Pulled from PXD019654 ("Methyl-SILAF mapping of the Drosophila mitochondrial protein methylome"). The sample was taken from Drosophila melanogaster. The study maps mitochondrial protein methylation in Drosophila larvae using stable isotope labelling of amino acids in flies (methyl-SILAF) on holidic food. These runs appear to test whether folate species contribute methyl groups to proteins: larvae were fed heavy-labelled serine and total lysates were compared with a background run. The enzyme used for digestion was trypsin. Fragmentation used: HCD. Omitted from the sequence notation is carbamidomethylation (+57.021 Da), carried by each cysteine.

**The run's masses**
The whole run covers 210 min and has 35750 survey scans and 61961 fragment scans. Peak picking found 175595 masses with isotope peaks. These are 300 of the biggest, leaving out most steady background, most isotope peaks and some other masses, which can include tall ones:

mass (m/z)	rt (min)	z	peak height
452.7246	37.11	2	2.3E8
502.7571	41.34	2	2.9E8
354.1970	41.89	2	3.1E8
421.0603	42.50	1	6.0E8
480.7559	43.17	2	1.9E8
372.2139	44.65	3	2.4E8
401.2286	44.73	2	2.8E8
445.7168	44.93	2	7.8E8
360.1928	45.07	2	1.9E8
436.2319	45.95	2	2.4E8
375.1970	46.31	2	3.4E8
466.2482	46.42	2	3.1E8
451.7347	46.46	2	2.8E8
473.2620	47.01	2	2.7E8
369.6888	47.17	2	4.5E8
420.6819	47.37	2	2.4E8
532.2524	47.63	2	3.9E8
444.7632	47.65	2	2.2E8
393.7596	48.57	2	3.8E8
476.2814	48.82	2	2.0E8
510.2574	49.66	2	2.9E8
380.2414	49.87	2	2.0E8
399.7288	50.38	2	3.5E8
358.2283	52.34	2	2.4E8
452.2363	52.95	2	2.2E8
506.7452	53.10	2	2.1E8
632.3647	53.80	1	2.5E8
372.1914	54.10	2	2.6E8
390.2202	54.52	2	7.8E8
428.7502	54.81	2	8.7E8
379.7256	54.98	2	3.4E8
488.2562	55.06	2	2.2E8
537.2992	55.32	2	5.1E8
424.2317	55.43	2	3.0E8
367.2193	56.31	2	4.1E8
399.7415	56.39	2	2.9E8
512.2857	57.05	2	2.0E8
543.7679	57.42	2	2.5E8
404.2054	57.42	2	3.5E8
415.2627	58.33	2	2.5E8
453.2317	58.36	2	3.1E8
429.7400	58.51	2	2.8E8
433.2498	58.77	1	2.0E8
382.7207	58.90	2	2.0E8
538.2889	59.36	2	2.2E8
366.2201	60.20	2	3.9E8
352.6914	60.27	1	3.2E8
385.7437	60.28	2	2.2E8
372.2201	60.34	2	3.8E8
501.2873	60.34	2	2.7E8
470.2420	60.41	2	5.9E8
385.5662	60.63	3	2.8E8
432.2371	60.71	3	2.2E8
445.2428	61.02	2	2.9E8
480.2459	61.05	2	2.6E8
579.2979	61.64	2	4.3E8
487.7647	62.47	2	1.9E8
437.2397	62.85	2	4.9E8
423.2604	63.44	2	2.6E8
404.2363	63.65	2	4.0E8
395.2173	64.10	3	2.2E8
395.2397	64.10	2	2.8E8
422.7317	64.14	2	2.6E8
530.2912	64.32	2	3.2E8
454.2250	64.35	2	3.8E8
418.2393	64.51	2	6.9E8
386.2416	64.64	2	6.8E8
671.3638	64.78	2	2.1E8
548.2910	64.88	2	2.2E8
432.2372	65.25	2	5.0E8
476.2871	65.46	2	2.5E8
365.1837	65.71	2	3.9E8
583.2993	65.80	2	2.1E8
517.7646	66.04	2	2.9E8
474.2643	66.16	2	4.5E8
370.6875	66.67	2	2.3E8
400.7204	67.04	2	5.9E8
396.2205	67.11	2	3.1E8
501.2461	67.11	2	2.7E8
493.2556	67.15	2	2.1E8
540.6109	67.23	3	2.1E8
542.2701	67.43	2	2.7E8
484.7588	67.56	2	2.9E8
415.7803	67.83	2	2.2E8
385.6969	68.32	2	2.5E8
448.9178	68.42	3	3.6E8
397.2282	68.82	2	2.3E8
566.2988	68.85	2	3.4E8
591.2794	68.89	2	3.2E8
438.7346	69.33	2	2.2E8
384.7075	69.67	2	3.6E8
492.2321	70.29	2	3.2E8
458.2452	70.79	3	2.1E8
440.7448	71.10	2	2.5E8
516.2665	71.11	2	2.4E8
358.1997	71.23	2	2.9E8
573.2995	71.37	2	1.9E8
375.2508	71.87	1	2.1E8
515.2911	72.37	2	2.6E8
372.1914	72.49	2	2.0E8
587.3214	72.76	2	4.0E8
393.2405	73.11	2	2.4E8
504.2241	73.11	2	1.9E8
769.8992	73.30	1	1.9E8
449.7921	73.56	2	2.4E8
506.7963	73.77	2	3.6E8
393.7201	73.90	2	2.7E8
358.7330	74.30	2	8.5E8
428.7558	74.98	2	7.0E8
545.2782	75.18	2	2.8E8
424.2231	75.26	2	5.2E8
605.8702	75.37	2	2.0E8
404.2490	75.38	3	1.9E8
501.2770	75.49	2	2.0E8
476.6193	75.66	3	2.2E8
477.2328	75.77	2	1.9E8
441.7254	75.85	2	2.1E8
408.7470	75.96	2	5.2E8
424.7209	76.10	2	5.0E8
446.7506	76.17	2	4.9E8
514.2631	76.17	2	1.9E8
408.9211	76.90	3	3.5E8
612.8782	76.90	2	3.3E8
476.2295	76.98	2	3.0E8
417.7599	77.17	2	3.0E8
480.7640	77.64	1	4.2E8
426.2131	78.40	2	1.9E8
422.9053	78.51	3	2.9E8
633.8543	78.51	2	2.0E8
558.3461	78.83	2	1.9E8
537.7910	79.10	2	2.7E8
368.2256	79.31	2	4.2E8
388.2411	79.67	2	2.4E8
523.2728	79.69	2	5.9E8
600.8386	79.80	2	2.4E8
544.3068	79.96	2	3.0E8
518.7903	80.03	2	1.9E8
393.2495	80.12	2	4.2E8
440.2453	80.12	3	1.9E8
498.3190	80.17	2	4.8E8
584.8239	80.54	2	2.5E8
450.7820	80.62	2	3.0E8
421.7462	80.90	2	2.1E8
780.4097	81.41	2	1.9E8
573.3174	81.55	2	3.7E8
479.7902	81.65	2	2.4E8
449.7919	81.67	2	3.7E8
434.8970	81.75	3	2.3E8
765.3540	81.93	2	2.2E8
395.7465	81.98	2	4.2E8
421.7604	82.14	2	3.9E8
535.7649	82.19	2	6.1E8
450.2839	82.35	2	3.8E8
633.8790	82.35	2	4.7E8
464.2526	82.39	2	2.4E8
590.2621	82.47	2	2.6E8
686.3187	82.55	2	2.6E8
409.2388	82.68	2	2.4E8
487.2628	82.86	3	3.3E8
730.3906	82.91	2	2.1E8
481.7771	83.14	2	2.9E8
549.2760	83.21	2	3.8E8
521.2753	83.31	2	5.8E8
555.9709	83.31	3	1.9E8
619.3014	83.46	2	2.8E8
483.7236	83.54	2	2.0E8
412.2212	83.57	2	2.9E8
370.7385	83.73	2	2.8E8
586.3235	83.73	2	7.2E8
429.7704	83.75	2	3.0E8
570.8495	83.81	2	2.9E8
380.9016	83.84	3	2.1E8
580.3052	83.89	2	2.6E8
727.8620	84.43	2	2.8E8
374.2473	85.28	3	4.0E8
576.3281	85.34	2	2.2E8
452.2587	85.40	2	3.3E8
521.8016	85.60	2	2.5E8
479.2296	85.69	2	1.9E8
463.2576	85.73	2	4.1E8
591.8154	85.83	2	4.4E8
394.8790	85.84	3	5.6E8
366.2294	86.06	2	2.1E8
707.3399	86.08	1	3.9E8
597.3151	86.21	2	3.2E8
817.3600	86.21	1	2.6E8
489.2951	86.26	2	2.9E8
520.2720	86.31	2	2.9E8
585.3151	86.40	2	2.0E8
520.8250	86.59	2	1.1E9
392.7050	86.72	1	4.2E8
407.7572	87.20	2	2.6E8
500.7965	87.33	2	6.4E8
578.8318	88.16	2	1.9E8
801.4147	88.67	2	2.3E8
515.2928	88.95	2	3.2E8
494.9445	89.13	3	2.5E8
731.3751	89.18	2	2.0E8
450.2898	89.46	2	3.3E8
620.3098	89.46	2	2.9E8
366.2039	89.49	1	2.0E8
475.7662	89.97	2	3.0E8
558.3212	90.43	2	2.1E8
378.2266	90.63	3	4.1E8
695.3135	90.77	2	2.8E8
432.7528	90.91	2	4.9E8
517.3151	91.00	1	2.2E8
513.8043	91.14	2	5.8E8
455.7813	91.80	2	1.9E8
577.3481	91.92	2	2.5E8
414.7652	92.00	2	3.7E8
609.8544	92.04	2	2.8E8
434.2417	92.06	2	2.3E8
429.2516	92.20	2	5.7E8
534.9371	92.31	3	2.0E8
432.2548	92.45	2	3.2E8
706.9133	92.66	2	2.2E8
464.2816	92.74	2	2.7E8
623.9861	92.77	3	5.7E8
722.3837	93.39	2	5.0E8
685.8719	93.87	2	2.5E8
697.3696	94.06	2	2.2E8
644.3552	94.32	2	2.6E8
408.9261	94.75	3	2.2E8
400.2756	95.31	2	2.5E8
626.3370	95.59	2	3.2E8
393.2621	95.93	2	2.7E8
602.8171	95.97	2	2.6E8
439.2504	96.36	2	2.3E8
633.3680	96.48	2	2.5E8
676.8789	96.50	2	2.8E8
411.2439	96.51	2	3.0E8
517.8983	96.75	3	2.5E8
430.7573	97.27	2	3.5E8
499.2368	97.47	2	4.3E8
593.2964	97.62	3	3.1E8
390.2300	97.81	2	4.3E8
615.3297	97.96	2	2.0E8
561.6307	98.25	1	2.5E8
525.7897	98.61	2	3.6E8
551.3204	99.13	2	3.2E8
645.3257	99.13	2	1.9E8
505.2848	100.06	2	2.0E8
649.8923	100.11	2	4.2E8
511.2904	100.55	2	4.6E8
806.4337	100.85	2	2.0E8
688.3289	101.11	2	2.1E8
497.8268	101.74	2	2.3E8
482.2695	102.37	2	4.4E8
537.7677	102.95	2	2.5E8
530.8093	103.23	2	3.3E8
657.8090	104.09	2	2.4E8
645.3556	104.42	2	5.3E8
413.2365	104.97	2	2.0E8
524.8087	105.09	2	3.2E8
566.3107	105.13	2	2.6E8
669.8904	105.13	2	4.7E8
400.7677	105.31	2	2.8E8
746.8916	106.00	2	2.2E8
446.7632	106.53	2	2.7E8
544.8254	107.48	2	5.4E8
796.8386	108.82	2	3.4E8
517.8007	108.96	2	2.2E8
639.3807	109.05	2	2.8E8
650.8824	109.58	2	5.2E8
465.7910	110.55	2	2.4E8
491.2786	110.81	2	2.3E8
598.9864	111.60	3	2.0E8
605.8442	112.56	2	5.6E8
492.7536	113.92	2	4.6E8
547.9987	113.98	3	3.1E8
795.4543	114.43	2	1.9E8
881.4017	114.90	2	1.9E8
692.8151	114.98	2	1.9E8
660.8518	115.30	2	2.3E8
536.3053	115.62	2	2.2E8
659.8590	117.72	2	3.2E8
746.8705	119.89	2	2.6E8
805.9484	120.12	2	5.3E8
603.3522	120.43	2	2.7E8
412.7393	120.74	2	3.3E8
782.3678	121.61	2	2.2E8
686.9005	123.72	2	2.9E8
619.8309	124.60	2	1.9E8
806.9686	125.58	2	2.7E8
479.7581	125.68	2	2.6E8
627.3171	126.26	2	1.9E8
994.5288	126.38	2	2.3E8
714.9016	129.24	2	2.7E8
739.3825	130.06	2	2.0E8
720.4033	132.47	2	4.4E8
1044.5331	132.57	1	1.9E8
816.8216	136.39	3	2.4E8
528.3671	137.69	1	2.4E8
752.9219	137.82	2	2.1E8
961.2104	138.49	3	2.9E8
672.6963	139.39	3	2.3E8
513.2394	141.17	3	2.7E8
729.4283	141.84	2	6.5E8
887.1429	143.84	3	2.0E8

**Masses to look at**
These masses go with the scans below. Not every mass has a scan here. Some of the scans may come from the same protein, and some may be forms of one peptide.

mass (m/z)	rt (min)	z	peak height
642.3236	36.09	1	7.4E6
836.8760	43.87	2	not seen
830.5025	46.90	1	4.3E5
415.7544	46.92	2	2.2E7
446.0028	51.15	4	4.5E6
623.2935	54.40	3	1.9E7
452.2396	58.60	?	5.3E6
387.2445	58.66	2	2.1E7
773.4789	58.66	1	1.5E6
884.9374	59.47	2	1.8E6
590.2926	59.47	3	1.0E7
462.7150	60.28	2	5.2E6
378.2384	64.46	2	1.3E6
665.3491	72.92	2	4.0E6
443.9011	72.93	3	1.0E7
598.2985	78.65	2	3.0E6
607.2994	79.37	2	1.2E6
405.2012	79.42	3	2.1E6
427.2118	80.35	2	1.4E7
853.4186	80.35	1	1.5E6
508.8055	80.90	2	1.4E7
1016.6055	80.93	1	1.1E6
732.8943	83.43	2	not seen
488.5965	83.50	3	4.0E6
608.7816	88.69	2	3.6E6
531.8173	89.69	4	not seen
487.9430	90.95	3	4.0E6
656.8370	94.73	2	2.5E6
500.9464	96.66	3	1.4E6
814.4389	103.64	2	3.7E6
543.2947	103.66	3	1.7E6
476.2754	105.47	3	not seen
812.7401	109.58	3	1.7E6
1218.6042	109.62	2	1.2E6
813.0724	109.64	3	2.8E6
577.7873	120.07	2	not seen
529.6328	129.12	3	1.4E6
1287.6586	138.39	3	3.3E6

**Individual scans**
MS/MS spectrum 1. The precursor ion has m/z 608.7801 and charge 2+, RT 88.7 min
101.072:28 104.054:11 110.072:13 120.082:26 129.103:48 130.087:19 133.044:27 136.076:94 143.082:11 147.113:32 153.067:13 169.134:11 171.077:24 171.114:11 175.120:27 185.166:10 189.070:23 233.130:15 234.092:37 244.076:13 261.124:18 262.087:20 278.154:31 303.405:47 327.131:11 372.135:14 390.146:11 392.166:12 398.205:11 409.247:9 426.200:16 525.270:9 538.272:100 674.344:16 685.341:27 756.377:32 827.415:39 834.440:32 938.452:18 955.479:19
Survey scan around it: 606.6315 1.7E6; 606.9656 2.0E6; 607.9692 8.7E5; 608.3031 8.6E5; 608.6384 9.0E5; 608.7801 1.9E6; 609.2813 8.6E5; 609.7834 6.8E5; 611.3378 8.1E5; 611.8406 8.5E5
Fragment ions: [(147.113, "y_1 +K"), (278.154, "y_2 +M"), (538.272, "y_4 +PY"), (685.341, "y_5 +F"), (756.377, "y_6 +A"), (827.415, "y_7 +A"), (955.479, "y_8 +Q"), (262.087, "b_2 +CT"), (390.146, "b_3 +Q"), (129.103, "y_1-H2O"), (130.087, "y_1-NH3"), (261.124, "y_2-NH3"), (938.452, "y_8-NH3"), (244.076, "b_2-H2O"), (372.135, "b_3-H2O"), (133.044, "a_1"), (234.092, "a_2"), (143.082, "AA internal"), (392.166, "PYM internal"), (101.072, "imm(Q)"), (104.054, "imm(M)"), (120.082, "imm(F)"), (136.076, "imm(Y)")]
Likeliest peptide: CTQAAFPYMK 99%
From: Peroxisomal multifunctional enzyme type 2 (Mfe2, Q9VXJ0)

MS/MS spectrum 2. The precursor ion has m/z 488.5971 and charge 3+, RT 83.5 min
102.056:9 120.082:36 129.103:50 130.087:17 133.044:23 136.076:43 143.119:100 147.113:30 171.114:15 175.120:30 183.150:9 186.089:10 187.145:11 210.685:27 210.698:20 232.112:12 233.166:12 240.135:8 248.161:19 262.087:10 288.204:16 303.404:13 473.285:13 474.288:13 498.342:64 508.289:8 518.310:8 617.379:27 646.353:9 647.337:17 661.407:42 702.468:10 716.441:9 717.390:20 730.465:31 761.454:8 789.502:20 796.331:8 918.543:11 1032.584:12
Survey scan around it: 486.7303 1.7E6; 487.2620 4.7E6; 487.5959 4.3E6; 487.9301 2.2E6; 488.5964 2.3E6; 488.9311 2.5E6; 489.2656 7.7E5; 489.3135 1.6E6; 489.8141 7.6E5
Fragment ions: [(175.120, "y_1 +R"), (288.204, "y_2 +L"), (498.342, "y_4 +PI"), (661.407, "y_5 +Y"), (789.502, "y_6 +K"), (918.543, "y_7 +E"), (1032.584, "y_8 +N"), (647.337, "y_10++ +CT"), (171.114, "b_2 +GL"), (508.289, "y_8-NH3++"), (143.119, "a_2"), (262.087, "CT internal"), (102.056, "imm(E)"), (133.044, "imm(C(cam))"), (136.076, "imm(Y)")]
Likeliest peptide: GLCTNEKYPILR 99%
From: Imaginal disk growth factor 6 (Idgf6, Q23997)

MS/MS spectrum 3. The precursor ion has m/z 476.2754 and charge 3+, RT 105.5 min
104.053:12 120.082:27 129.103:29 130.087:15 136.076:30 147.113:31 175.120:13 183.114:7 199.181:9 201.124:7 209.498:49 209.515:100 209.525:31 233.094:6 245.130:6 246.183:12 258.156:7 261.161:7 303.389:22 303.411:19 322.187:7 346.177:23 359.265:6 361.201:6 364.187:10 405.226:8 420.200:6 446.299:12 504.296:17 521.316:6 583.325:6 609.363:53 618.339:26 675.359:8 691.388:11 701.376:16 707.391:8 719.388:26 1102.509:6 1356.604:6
Fragment ions: [(147.113, "y_1 +K"), (246.183, "y_2 +V"), (359.265, "y_3 +L"), (446.299, "y_4 +S"), (609.363, "y_5 +Y"), (258.156, "b_2 +TR"), (405.226, "b_3 +F"), (504.296, "b_4 +V"), (618.339, "b_5 +N"), (719.388, "b_6 +T"), (129.103, "y_1-H2O"), (130.087, "y_1-NH3"), (701.376, "b_6-H2O"), (691.388, "a_6"), (183.114, "TV-H2O internal"), (201.124, "TV internal"), (346.177, "TVY-H2O internal"), (364.187, "TVY internal"), (120.082, "imm(F)"), (136.076, "imm(Y)")]
Likeliest peptide: TRFVNTVYSLVK 99%
From: Imaginal disk growth factor 6 (Idgf6, Q23997)

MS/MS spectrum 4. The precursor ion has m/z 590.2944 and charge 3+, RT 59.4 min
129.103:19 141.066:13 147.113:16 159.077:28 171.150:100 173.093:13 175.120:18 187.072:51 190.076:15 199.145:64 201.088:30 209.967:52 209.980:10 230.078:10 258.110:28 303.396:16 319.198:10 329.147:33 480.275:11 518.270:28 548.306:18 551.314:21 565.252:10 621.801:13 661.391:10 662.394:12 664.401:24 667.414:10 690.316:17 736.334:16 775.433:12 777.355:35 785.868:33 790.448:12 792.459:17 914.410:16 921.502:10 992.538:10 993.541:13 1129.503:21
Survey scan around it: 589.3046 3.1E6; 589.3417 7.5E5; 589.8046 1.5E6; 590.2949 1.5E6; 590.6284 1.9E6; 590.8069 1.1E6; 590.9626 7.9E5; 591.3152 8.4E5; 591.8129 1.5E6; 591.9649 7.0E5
Fragment ions: [(175.120, "y_1 +R"), (518.270, "y_5"), (690.316, "y_7 +GD"), (777.355, "y_8 +S"), (914.410, "y_9 +H"), (1129.503, "y_12 +GGT"), (565.252, "y_12++"), (621.801, "y_13++ +L"), (736.334, "y_15++ +ND"), (785.868, "y_16++ +V"), (199.145, "b_2 +VV"), (171.150, "a_2"), (141.066, "GT-H2O internal"), (159.077, "GT internal"), (230.078, "ND internal"), (329.147, "VND internal")]
Likeliest peptide: VVVNDLGGTHSGDGASQR 99%
From: Peroxisomal multifunctional enzyme type 2 (Mfe2, Q9VXJ0)

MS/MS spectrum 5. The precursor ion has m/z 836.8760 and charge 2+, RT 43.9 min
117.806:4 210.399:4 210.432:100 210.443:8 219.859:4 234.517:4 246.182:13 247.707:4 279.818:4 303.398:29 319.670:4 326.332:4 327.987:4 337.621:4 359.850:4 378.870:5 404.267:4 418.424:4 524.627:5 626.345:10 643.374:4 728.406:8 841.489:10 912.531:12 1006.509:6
Fragment ions: no ion series assigned
Likeliest peptide: unassigned

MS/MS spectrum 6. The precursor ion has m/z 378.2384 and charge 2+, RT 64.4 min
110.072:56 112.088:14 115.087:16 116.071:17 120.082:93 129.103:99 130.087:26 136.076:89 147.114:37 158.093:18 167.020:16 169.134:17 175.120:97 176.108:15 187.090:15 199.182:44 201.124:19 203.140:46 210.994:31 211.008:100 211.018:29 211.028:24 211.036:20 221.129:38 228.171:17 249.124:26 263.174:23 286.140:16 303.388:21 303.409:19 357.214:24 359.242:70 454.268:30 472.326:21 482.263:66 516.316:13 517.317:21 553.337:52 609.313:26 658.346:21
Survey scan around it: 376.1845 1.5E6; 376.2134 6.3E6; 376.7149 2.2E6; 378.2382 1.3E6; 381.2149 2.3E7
Fragment ions: [(203.140, "y_2 +LA"), (228.171, "b_2 +VK"), (357.214, "b_3 +E"), (454.268, "b_4 +P"), (553.337, "b_5 +V")]
Likeliest peptide: VKEPVLA 25%
From: Proton-coupled zinc antiporter SLC30A9, mitochondrial (ZnT49B, A1Z936), if the peptide is right

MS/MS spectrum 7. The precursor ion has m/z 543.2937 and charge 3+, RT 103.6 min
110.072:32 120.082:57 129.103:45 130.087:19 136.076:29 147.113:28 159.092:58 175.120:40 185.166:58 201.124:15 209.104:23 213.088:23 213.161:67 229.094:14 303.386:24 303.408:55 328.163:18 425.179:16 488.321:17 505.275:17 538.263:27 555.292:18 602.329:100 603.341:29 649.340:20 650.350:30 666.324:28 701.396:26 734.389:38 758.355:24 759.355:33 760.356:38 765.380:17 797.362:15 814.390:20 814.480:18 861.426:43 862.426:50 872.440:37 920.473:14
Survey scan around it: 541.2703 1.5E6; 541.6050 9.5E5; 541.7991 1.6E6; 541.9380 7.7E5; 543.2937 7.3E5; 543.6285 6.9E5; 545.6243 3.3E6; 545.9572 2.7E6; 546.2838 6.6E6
Fragment ions: [(175.120, "y_1 +R"), (505.275, "y_5"), (602.329, "y_6 +P"), (701.396, "y_7 +V"), (814.480, "y_8 +I"), (229.094, "b_2 +NN"), (328.163, "b_3 +V"), (814.390, "b_7"), (797.362, "b_7-NH3")]
Likeliest peptide: NNVLCNVIVPTAASR 99%
From: Peroxisomal multifunctional enzyme type 2 (Mfe2, Q9VXJ0)

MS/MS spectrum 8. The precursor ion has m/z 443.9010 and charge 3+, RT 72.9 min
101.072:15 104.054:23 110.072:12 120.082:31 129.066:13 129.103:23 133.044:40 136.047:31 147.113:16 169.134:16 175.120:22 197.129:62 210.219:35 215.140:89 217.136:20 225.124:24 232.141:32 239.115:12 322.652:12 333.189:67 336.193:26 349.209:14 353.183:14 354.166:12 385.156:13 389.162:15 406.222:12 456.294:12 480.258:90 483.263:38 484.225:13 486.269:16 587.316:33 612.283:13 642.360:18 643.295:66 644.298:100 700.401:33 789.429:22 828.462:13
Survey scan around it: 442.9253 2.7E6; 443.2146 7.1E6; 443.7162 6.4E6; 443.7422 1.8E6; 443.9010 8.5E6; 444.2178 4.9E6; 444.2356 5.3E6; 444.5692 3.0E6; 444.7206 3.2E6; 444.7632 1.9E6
Fragment ions: [(147.113, "y_1 +K"), (349.209, "y_3 +TT"), (486.269, "y_4 +H"), (587.316, "y_5 +T"), (700.401, "y_6 +L"), (828.462, "y_7 +Q"), (480.258, "y_8++ +M"), (129.103, "y_1-H2O"), (406.222, "y_7-NH3++"), (353.183, "b_3-H2O"), (354.166, "b_3-NH3"), (484.225, "b_4-H2O"), (612.283, "b_5-H2O"), (101.072, "a_1"), (104.054, "imm(M)"), (110.072, "imm(H)")]
Likeliest peptide: QELMQLTHTTK 99%
From: Large ribosomal subunit protein mL42 (mRpL42, Q7K0A0)

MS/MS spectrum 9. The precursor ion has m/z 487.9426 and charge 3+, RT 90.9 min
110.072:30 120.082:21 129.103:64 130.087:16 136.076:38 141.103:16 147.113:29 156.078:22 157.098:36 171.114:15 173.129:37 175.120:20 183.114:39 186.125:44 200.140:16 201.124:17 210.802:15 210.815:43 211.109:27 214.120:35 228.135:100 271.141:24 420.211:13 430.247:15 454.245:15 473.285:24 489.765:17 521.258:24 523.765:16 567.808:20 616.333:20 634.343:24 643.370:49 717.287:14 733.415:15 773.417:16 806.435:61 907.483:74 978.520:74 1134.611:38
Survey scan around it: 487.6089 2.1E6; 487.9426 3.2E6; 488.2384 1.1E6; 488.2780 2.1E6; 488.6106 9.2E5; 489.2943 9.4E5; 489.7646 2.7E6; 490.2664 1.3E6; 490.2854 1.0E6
Fragment ions: [(147.113, "y_1 +K"), (430.247, "y_3 +PW"), (643.370, "y_5 +GR"), (806.435, "y_6 +Y"), (907.483, "y_7 +T"), (454.245, "y_7++"), (978.520, "y_8 +A"), (489.765, "y_8++"), (1134.611, "y_10 +GV"), (567.808, "y_10++"), (228.135, "b_2 +IN"), (129.103, "y_1-H2O"), (130.087, "y_1-NH3"), (211.109, "b_2-NH3"), (200.140, "a_2"), (157.098, "VG internal"), (171.114, "VA internal"), (186.125, "NV-CO internal"), (214.120, "NV internal"), (271.141, "NVG internal"), (136.076, "imm(Y)")]
Likeliest peptide: INVGVATYGRPWK selected as M+1 99%
From: Imaginal disk growth factor 6 (Idgf6, Q23997)

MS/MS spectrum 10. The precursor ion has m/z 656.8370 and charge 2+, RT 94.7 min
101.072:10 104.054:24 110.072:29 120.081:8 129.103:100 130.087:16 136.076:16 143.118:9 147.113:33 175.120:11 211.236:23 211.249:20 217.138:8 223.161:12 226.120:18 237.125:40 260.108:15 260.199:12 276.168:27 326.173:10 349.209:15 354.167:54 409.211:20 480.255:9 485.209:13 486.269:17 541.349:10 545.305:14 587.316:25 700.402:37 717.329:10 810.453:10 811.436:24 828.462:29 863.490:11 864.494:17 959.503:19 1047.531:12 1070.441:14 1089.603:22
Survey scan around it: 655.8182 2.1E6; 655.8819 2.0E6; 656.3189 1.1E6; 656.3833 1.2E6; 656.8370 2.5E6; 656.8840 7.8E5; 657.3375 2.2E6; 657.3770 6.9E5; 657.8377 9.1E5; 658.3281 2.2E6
Compared with scan 8, the neutral mass is about 17.02 Da lighter. Recurring here: scan 8's y_1, y_3, y_4, y_5, y_6, y_7 and y_8++.
Fragment ions: [(147.113, "y_1 +K"), (349.209, "y_3 +TT"), (486.269, "y_4 +H"), (587.316, "y_5 +T"), (700.402, "y_6 +L"), (828.462, "y_7 +Q"), (959.503, "y_8 +M"), (480.255, "y_8++"), (354.167, "b_3 +[-17.0265]-QEL"), (485.209, "b_4 +M"), (129.103, "y_1-H2O"), (130.087, "y_1-NH3"), (810.453, "y_7-H2O"), (811.436, "y_7-NH3"), (326.173, "a_3"), (260.108, "MQ internal"), (101.072, "imm(Q)"), (104.054, "imm(M)"), (110.072, "imm(H)")]
Likeliest peptide: [-17.0265]-QELMQLTHTTK 99%
From: Large ribosomal subunit protein mL42 (mRpL42, Q7K0A0)

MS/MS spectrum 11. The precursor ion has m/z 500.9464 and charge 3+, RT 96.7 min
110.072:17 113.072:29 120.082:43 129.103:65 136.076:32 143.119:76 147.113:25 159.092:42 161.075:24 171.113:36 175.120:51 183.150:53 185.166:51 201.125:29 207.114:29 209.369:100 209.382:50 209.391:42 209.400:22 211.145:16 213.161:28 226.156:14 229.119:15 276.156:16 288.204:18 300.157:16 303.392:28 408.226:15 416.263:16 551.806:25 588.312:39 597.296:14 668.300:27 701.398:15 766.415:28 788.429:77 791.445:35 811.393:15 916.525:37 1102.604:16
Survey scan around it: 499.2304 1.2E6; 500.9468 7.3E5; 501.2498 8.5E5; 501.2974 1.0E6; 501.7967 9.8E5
Fragment ions: [(175.120, "y_1 +R"), (288.204, "y_2 +L"), (916.525, "y_8"), (1102.604, "y_9 +W"), (551.806, "y_9++"), (171.113, "b_2 +AV"), (300.157, "b_3 +E"), (143.119, "a_2"), (159.092, "imm(W)")]
Likeliest peptide: AVEVWGSKENLLR 99%
From: Proton-coupled zinc antiporter SLC30A9, mitochondrial (ZnT49B, A1Z936)

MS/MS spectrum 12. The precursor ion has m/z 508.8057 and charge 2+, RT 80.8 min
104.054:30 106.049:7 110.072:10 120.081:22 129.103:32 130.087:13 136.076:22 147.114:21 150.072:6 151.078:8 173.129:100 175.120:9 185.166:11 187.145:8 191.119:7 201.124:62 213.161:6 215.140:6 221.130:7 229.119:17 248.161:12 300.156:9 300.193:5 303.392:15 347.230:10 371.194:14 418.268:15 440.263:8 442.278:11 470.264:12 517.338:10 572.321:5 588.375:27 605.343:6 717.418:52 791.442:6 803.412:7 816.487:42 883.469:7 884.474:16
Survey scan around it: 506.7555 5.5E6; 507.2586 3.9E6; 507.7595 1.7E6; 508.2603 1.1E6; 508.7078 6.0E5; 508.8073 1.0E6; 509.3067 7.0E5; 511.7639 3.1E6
Fragment ions: [(147.114, "y_1 +K"), (248.161, "y_2 +T"), (347.230, "y_3 +V"), (418.268, "y_4 +A"), (517.338, "y_5 +V"), (588.375, "y_6 +A"), (717.418, "y_7 +E"), (816.487, "y_8 +V"), (201.124, "b_2 +SL"), (300.193, "b_3 +V"), (129.103, "y_1-H2O"), (130.087, "y_1-NH3"), (173.129, "a_2"), (185.166, "LV-CO internal"), (213.161, "LV internal"), (229.119, "VE internal"), (300.156, "VEA internal"), (371.194, "EAVA internal")]
Likeliest peptide: SLVEAVAVTK 99%
From: Large ribosomal subunit protein mL42 (mRpL42, Q7K0A0)

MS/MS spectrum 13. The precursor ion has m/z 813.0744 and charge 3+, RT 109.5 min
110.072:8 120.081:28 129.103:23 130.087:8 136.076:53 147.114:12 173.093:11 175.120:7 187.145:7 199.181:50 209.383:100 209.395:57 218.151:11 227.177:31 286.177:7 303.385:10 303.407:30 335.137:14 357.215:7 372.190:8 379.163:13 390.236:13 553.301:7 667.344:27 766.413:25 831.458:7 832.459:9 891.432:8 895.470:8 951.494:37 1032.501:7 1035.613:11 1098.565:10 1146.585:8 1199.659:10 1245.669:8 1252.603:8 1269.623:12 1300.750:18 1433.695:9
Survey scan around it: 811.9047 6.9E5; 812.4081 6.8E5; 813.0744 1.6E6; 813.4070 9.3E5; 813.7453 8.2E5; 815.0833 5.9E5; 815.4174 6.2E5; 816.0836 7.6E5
Fragment ions: [(147.114, "y_1 +K"), (218.151, "y_2 +A"), (390.236, "y_4 +TA"), (553.301, "y_5 +Y"), (667.344, "y_6 +N"), (766.413, "y_7 +V"), (951.494, "y_9 +GQ"), (1098.565, "y_10 +F"), (1269.623, "y_12 +GN"), (227.177, "b_2 +II"), (891.432, "b_9"), (129.103, "y_1-H2O"), (130.087, "y_1-NH3"), (1252.603, "y_12-NH3"), (199.181, "a_2"), (173.093, "TA internal"), (335.137, "YGN internal"), (372.190, "NSGI internal"), (379.163, "NYT internal"), (120.081, "imm(F)"), (136.076, "imm(Y)")]
Likeliest peptide: IIMTSSNSGIYGNFGQVNYTAAK selected as M+1 99%
From: Peroxisomal multifunctional enzyme type 2 (Mfe2, Q9VXJ0)

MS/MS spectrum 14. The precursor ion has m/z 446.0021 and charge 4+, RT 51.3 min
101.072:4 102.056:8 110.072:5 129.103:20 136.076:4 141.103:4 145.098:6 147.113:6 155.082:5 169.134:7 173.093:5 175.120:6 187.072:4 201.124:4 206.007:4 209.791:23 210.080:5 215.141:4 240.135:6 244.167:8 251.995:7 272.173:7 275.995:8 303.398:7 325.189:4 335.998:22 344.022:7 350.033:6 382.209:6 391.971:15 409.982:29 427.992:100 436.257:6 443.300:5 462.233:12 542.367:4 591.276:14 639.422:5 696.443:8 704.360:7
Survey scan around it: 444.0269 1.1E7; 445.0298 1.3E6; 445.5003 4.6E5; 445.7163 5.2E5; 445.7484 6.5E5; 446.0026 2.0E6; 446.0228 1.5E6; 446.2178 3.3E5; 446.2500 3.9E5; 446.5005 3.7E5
Fragment ions: [(147.113, "y_1 +K"), (244.167, "y_2 +P"), (443.300, "y_4 +AK"), (542.367, "y_5 +V"), (639.422, "y_6 +P"), (696.443, "y_7 +G"), (704.360, "b_14++"), (129.103, "y_1-H2O"), (240.135, "b_2-H2O"), (436.257, "b_4-H2O"), (102.056, "a_1"), (101.072, "imm(Q)")]
Likeliest peptide: EKPVQEEATAGPVAKPK selected as M+2 90%
From: Proton-coupled zinc antiporter SLC30A9, mitochondrial (ZnT49B, A1Z936)

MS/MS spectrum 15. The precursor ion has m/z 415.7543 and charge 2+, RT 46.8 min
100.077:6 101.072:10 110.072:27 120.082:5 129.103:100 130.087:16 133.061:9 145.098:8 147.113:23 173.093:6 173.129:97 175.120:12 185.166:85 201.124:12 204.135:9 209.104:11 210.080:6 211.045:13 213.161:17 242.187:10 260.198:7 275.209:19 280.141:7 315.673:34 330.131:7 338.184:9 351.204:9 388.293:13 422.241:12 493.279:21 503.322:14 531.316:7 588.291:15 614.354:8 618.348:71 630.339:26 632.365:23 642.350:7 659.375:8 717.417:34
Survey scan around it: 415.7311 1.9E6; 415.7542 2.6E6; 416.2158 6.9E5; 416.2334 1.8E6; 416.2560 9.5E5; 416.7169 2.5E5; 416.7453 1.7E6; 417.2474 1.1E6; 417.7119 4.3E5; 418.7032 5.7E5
Fragment ions: [(147.113, "y_1 +K"), (275.209, "y_2 +K"), (388.293, "y_3 +I"), (503.322, "y_4 +D"), (618.348, "y_5 +D"), (717.417, "y_6 +V"), (213.161, "b_2 +LV"), (129.103, "y_1-H2O"), (130.087, "y_1-NH3"), (185.166, "a_2"), (330.131, "VDD internal")]
Likeliest peptide: LVDDIKK 99%
From: IP15859p (Dmel\CG33170, Q29QY7)

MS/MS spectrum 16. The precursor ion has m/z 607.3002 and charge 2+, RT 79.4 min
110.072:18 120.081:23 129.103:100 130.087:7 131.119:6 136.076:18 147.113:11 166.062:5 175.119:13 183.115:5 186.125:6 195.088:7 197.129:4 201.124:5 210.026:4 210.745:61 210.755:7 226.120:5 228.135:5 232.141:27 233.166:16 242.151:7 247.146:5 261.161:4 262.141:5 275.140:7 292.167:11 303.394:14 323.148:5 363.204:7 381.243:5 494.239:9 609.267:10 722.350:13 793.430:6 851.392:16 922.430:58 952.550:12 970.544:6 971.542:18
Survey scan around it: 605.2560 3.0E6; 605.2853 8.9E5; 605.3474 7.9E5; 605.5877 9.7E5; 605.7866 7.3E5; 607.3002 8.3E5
Fragment ions: [(175.119, "y_1 +R"), (232.141, "y_2 +G"), (494.239, "y_4 +FD"), (609.267, "y_5 +D"), (722.350, "y_6 +L"), (851.392, "y_7 +E"), (922.430, "y_8 +A"), (292.167, "b_2 +YK"), (363.204, "b_3 +A"), (275.140, "b_2-NH3"), (120.081, "imm(F)"), (136.076, "imm(Y)")]
Likeliest peptide: YKAELDFDGR 99%
From: Proton-coupled zinc antiporter SLC30A9, mitochondrial (ZnT49B, A1Z936)

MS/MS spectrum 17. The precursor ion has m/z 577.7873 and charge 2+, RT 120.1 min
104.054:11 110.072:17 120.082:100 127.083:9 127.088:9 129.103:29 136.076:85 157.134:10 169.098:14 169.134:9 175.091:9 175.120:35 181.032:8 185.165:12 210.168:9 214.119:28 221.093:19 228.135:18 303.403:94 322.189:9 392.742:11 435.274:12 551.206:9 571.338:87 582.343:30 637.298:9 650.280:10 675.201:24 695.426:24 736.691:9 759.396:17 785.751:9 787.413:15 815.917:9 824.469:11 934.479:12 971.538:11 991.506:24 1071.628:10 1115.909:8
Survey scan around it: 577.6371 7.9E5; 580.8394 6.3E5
Fragment ions: [(175.120, "y_1 +R"), (571.338, "y_4 +PWL"), (787.413, "y_6 +TD"), (934.479, "y_7 +F"), (991.506, "y_8 +G"), (221.093, "b_2 +YG"), (120.082, "imm(F)"), (136.076, "imm(Y)")]
Likeliest peptide: YGFTDPWLR 99%
From: 4'-phosphopantetheine phosphatase (CG5828, Q8MRA2)

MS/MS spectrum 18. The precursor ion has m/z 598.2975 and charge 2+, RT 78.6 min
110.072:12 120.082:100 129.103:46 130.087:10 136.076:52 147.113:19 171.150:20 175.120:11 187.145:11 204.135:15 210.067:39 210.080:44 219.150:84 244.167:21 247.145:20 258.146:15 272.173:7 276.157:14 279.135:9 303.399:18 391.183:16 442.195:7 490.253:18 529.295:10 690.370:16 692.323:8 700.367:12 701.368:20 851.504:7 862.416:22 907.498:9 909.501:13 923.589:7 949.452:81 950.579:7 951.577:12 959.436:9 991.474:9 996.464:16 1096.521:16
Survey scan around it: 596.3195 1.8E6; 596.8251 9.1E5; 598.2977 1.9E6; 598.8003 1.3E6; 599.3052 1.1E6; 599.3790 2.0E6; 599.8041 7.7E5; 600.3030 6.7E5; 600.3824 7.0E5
Fragment ions: [(147.113, "y_1 +K"), (276.157, "y_2 +E"), (391.183, "y_3 +D"), (490.253, "y_4 +V"), (690.370, "y_6 +SI"), (862.416, "y_8 +GD"), (949.452, "y_9 +S"), (1096.521, "y_10 +F"), (247.145, "b_2 +VF"), (129.103, "y_1-H2O"), (130.087, "y_1-NH3"), (258.146, "y_2-H2O"), (219.150, "a_2"), (120.082, "imm(F)")]
Likeliest peptide: VFSGDSIVDEK 99%
From: Imaginal disk growth factor 6 (Idgf6, Q23997)

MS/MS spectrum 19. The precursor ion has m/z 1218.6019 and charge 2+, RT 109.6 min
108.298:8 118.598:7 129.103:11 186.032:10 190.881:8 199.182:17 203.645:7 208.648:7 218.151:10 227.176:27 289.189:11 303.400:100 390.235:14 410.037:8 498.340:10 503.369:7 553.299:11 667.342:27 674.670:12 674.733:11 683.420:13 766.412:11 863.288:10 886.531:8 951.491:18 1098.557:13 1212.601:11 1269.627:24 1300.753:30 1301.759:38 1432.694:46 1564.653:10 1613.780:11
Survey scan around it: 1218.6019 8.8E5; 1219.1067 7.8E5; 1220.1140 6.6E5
Fragment ions: [(218.151, "y_2 +AK"), (289.189, "y_3 +A"), (390.235, "y_4 +T"), (553.299, "y_5 +Y"), (667.342, "y_6 +N"), (766.412, "y_7 +V"), (951.491, "y_9 +GQ"), (1098.557, "y_10 +F"), (1212.601, "y_11 +N"), (1269.627, "y_12 +G"), (1432.694, "y_13 +Y"), (227.176, "b_2 +II"), (129.103, "y_1-H2O"), (199.182, "a_2")]
Likeliest peptide: IIMTSSNSGIYGNFGQVNYTAAK 99%
From: Peroxisomal multifunctional enzyme type 2 (Mfe2, Q9VXJ0)

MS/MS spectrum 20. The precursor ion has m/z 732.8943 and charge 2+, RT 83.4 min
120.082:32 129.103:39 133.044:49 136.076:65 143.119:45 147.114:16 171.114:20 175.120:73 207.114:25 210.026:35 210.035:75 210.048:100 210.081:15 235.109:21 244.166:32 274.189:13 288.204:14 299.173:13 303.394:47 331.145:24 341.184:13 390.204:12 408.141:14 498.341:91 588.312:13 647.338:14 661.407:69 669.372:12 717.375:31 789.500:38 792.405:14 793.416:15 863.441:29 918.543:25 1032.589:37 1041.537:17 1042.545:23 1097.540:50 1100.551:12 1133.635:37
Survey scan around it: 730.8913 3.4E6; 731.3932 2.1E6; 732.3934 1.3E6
Fragment ions: [(175.120, "y_1 +R"), (288.204, "y_2 +L"), (498.341, "y_4 +PI"), (661.407, "y_5 +Y"), (789.500, "y_6 +K"), (918.543, "y_7 +E"), (1032.589, "y_8 +N"), (1133.635, "y_9 +T"), (647.338, "y_10++ +C"), (171.114, "b_2 +GL"), (331.145, "b_3 +C"), (143.119, "a_2"), (133.044, "imm(C(cam))"), (136.076, "imm(Y)")]
Likeliest peptide: GLCTNEKYPILR selected as M+1 99%
From: Imaginal disk growth factor 6 (Idgf6, Q23997)

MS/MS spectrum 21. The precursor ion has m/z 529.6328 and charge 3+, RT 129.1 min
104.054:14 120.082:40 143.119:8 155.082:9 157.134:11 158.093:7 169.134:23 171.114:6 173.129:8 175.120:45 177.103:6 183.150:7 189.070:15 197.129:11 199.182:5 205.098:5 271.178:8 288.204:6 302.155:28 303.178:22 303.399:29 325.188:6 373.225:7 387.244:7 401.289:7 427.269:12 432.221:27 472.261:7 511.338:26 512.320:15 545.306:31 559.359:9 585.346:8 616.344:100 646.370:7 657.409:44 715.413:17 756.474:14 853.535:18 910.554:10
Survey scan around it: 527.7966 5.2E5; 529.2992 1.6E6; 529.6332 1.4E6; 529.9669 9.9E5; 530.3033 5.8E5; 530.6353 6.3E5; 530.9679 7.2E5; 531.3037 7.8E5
Fragment ions: [(175.120, "y_1 +R"), (303.178, "y_3 +GA"), (432.221, "y_4 +E"), (545.306, "y_5 +I"), (616.344, "y_6 +A"), (715.413, "y_7 +V"), (189.070, "b_2 +MG"), (302.155, "b_3 +L"), (472.261, "b_5 +IG"), (585.346, "b_6 +L"), (158.093, "y_1-NH3"), (143.119, "GL-CO internal"), (171.114, "GL internal"), (104.054, "imm(M)")]
Likeliest peptide: MGLIGLANTVAIEGAR selected as M+1 99%
From: Peroxisomal multifunctional enzyme type 2 (Mfe2, Q9VXJ0)

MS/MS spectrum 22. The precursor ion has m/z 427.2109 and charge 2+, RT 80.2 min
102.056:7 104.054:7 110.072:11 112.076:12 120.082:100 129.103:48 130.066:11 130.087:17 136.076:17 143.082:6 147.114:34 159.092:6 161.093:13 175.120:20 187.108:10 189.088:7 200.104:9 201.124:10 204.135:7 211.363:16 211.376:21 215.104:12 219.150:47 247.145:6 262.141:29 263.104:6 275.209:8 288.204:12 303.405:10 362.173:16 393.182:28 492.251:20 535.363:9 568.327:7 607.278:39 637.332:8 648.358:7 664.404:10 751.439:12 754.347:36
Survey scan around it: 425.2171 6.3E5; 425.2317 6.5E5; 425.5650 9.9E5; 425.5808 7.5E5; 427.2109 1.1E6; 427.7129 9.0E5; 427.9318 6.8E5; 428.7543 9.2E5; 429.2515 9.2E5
Fragment ions: [(147.114, "y_1 +K"), (262.141, "y_2 +D"), (393.182, "y_3 +M"), (492.251, "y_4 +V"), (607.278, "y_5 +D"), (754.347, "y_6 +F"), (247.145, "b_2 +VF"), (362.173, "b_3 +D"), (129.103, "y_1-H2O"), (130.087, "y_1-NH3"), (219.150, "a_2"), (187.108, "DV-CO internal"), (215.104, "DV internal"), (263.104, "FD internal"), (104.054, "imm(M)"), (120.082, "imm(F)")]
Likeliest peptide: VFDVMDK 99%
From: Peroxisomal multifunctional enzyme type 2 (Mfe2, Q9VXJ0)

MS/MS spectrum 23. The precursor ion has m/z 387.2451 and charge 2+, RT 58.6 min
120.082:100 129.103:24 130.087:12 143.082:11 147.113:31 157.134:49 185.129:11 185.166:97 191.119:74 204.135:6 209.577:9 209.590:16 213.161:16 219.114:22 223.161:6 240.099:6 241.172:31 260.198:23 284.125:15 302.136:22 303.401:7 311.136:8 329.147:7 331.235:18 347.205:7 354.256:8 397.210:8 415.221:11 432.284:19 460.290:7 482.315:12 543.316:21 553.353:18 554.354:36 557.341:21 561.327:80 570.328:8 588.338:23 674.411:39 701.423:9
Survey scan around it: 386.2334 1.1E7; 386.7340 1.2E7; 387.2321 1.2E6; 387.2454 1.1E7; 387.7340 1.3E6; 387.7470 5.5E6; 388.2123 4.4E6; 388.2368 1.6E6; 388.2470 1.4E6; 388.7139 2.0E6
Fragment ions: [(147.113, "y_1 +K"), (260.198, "y_2 +I"), (331.235, "y_3 +A"), (432.284, "y_4 +T"), (561.327, "y_5 +E"), (674.411, "y_6 +I"), (213.161, "b_2 +VI"), (129.103, "y_1-H2O"), (130.087, "y_1-NH3"), (543.316, "y_5-H2O"), (185.166, "a_2"), (284.125, "ETA-H2O internal"), (302.136, "ETA internal"), (415.221, "IETA internal")]
Likeliest peptide: VIETAIK 99%
From: Peroxisomal multifunctional enzyme type 2 (Mfe2, Q9VXJ0)

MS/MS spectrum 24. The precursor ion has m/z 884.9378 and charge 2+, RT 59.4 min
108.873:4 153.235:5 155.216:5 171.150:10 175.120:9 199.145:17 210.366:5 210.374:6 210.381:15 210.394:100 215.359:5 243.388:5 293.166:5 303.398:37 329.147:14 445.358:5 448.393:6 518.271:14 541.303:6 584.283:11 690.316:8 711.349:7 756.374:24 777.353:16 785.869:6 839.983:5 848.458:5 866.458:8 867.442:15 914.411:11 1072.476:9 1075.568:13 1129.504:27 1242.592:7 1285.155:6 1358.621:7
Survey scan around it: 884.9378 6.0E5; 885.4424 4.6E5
Same neutral mass as scan 4, at another charge and at about the same time. The peaks in common include that scan's b_2, y_1, y_5, y_7, y_8, y_9, y_12 and y_16++.
Fragment ions: [(175.120, "y_1 +R"), (518.271, "y_5"), (690.316, "y_7 +GD"), (777.353, "y_8 +S"), (914.411, "y_9 +H"), (1072.476, "y_11 +GT"), (1129.504, "y_12 +G"), (1242.592, "y_13 +L"), (785.869, "y_16++ +VND"), (199.145, "b_2 +VV"), (171.150, "a_2"), (329.147, "VND internal")]
Likeliest peptide: VVVNDLGGTHSGDGASQR 99%
From: Peroxisomal multifunctional enzyme type 2 (Mfe2, Q9VXJ0)

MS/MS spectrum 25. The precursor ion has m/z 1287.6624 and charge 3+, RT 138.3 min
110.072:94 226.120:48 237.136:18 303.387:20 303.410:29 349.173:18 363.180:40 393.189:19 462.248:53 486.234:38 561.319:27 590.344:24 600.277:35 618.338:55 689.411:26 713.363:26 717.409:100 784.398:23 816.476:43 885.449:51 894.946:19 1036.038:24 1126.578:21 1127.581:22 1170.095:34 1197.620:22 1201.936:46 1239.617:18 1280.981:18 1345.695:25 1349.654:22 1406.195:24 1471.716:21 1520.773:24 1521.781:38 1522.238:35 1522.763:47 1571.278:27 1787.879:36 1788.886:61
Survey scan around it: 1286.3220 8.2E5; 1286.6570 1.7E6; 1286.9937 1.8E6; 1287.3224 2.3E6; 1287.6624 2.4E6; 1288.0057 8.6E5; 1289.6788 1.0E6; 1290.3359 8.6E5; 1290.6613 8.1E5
Fragment ions: no ion series assigned
Likeliest peptide: unassigned

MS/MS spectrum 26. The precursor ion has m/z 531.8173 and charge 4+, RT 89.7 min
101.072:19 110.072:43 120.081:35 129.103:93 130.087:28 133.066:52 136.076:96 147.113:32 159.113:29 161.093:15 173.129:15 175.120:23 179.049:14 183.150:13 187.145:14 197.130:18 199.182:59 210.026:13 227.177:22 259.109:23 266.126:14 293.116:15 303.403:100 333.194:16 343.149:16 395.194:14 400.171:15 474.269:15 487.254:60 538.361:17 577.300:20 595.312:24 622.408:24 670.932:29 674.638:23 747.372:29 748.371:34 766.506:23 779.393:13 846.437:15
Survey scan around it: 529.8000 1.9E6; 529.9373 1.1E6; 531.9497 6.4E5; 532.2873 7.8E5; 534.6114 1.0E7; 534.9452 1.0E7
Fragment ions: [(175.120, "y_1 +R"), (766.506, "y_6"), (538.361, "y_9++ +PVI"), (622.408, "y_11++ +PA"), (670.932, "y_12++ +P"), (161.093, "a_2")]
Likeliest peptide: TSPPAEVTPPAPVIPLKRPR selected as M+1 85%
From: Proton-coupled zinc antiporter SLC30A9, mitochondrial (ZnT49B, A1Z936)

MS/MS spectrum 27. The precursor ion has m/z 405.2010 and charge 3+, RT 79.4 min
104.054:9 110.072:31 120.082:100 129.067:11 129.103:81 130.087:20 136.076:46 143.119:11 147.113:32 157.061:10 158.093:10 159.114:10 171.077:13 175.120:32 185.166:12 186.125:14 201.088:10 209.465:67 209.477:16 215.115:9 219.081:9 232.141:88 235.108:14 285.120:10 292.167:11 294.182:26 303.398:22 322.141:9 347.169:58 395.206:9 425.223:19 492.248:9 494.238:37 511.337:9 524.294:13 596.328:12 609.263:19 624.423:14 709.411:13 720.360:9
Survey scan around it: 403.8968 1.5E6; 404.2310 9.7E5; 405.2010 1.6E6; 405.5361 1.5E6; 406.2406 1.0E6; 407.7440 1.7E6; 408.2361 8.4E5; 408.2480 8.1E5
Same neutral mass as scan 16, in a different charge state and at about the same time. Shared peaks include scan 16's b_2, y_1, y_2, y_4 and y_5.
Fragment ions: [(175.120, "y_1 +R"), (232.141, "y_2 +G"), (347.169, "y_3 +D"), (494.238, "y_4 +F"), (609.263, "y_5 +D"), (292.167, "b_2 +YK"), (492.248, "b_4 +AE"), (720.360, "b_6 +LD"), (158.093, "y_1-NH3"), (215.115, "y_2-NH3"), (201.088, "AE internal"), (120.082, "imm(F)"), (136.076, "imm(Y)")]
Likeliest peptide: YKAELDFDGR 98%
From: Proton-coupled zinc antiporter SLC30A9, mitochondrial (ZnT49B, A1Z936)

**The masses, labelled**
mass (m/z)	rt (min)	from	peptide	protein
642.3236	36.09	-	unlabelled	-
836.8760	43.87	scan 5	unlabelled	-
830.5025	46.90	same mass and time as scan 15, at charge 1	LVDDIKK	IP15859p (Q29QY7)
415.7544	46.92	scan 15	LVDDIKK	IP15859p (Q29QY7)
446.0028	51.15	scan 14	EKPVQEEATAGPVAKPK selected as M+2	ZnT49B
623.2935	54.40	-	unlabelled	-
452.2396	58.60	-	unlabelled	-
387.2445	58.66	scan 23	VIETAIK	Mfe2
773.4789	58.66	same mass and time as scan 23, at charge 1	VIETAIK	Mfe2
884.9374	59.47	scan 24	VVVNDLGGTHSGDGASQR	Mfe2
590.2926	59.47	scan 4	VVVNDLGGTHSGDGASQR	Mfe2
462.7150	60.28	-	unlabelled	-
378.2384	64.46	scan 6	VKEPVLA (only a guess)	ZnT49B, if the peptide is right
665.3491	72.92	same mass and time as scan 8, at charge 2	QELMQLTHTTK	mRpL42
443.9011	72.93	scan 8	QELMQLTHTTK	mRpL42
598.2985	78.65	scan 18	VFSGDSIVDEK	Idgf6
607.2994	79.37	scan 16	YKAELDFDGR	ZnT49B
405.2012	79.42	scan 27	YKAELDFDGR	ZnT49B
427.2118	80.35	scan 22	VFDVMDK	Mfe2
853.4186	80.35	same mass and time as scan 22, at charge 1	VFDVMDK	Mfe2
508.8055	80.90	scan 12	SLVEAVAVTK	mRpL42
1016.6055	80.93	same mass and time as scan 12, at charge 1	SLVEAVAVTK	mRpL42
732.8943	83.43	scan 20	GLCTNEKYPILR selected as M+1	Idgf6
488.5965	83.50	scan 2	GLCTNEKYPILR	Idgf6
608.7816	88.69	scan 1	CTQAAFPYMK	Mfe2
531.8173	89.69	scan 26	TSPPAEVTPPAPVIPLKRPR selected as M+1	ZnT49B
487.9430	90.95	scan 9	INVGVATYGRPWK selected as M+1	Idgf6
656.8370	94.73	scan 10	[-17.0265]-QELMQLTHTTK	mRpL42
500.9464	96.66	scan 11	AVEVWGSKENLLR	ZnT49B
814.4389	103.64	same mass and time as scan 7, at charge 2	NNVLCNVIVPTAASR	Mfe2
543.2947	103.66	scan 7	NNVLCNVIVPTAASR	Mfe2
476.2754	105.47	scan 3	TRFVNTVYSLVK	Idgf6
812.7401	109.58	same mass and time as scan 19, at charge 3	IIMTSSNSGIYGNFGQVNYTAAK	Mfe2
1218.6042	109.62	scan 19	IIMTSSNSGIYGNFGQVNYTAAK	Mfe2
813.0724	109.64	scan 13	IIMTSSNSGIYGNFGQVNYTAAK selected as M+1	Mfe2
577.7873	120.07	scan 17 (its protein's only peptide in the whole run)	YGFTDPWLR	4'-phosphopantetheine phosphatase (Q8MRA2) (rests on one peptide)
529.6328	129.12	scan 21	MGLIGLANTVAIEGAR selected as M+1	Mfe2
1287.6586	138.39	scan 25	unlabelled	-

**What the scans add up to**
- Scans 1, 4, 7, 13, 19, 21, 22, 23 and 24: 7 peptides of Peroxisomal multifunctional enzyme type 2 (Mfe2, Q9VXJ0). These scans cover residues 39-56, 85-91, 133-142, 149-202 and 413-419 of its 598 residues.
- Scans 2, 3, 9, 18 and 20: 4 peptides of Imaginal disk growth factor 6 (Idgf6, Q23997). These scans cover residues 142-153, 188-198, 302-314 and 433-444 of its 452 residues.
- Scans 8, 10 and 12: 2 peptides of Large ribosomal subunit protein mL42 (mRpL42, Q7K0A0). These scans cover residues 27-36 and 92-102 of its 124 residues.
- Scans 11, 14, 16, 26 and 27: 4 peptides of Proton-coupled zinc antiporter SLC30A9, mitochondrial (ZnT49B, A1Z936). These scans cover residues 67-83, 187-206, 264-276 and 577-586 of its 655 residues. Scan 6 may belong here too.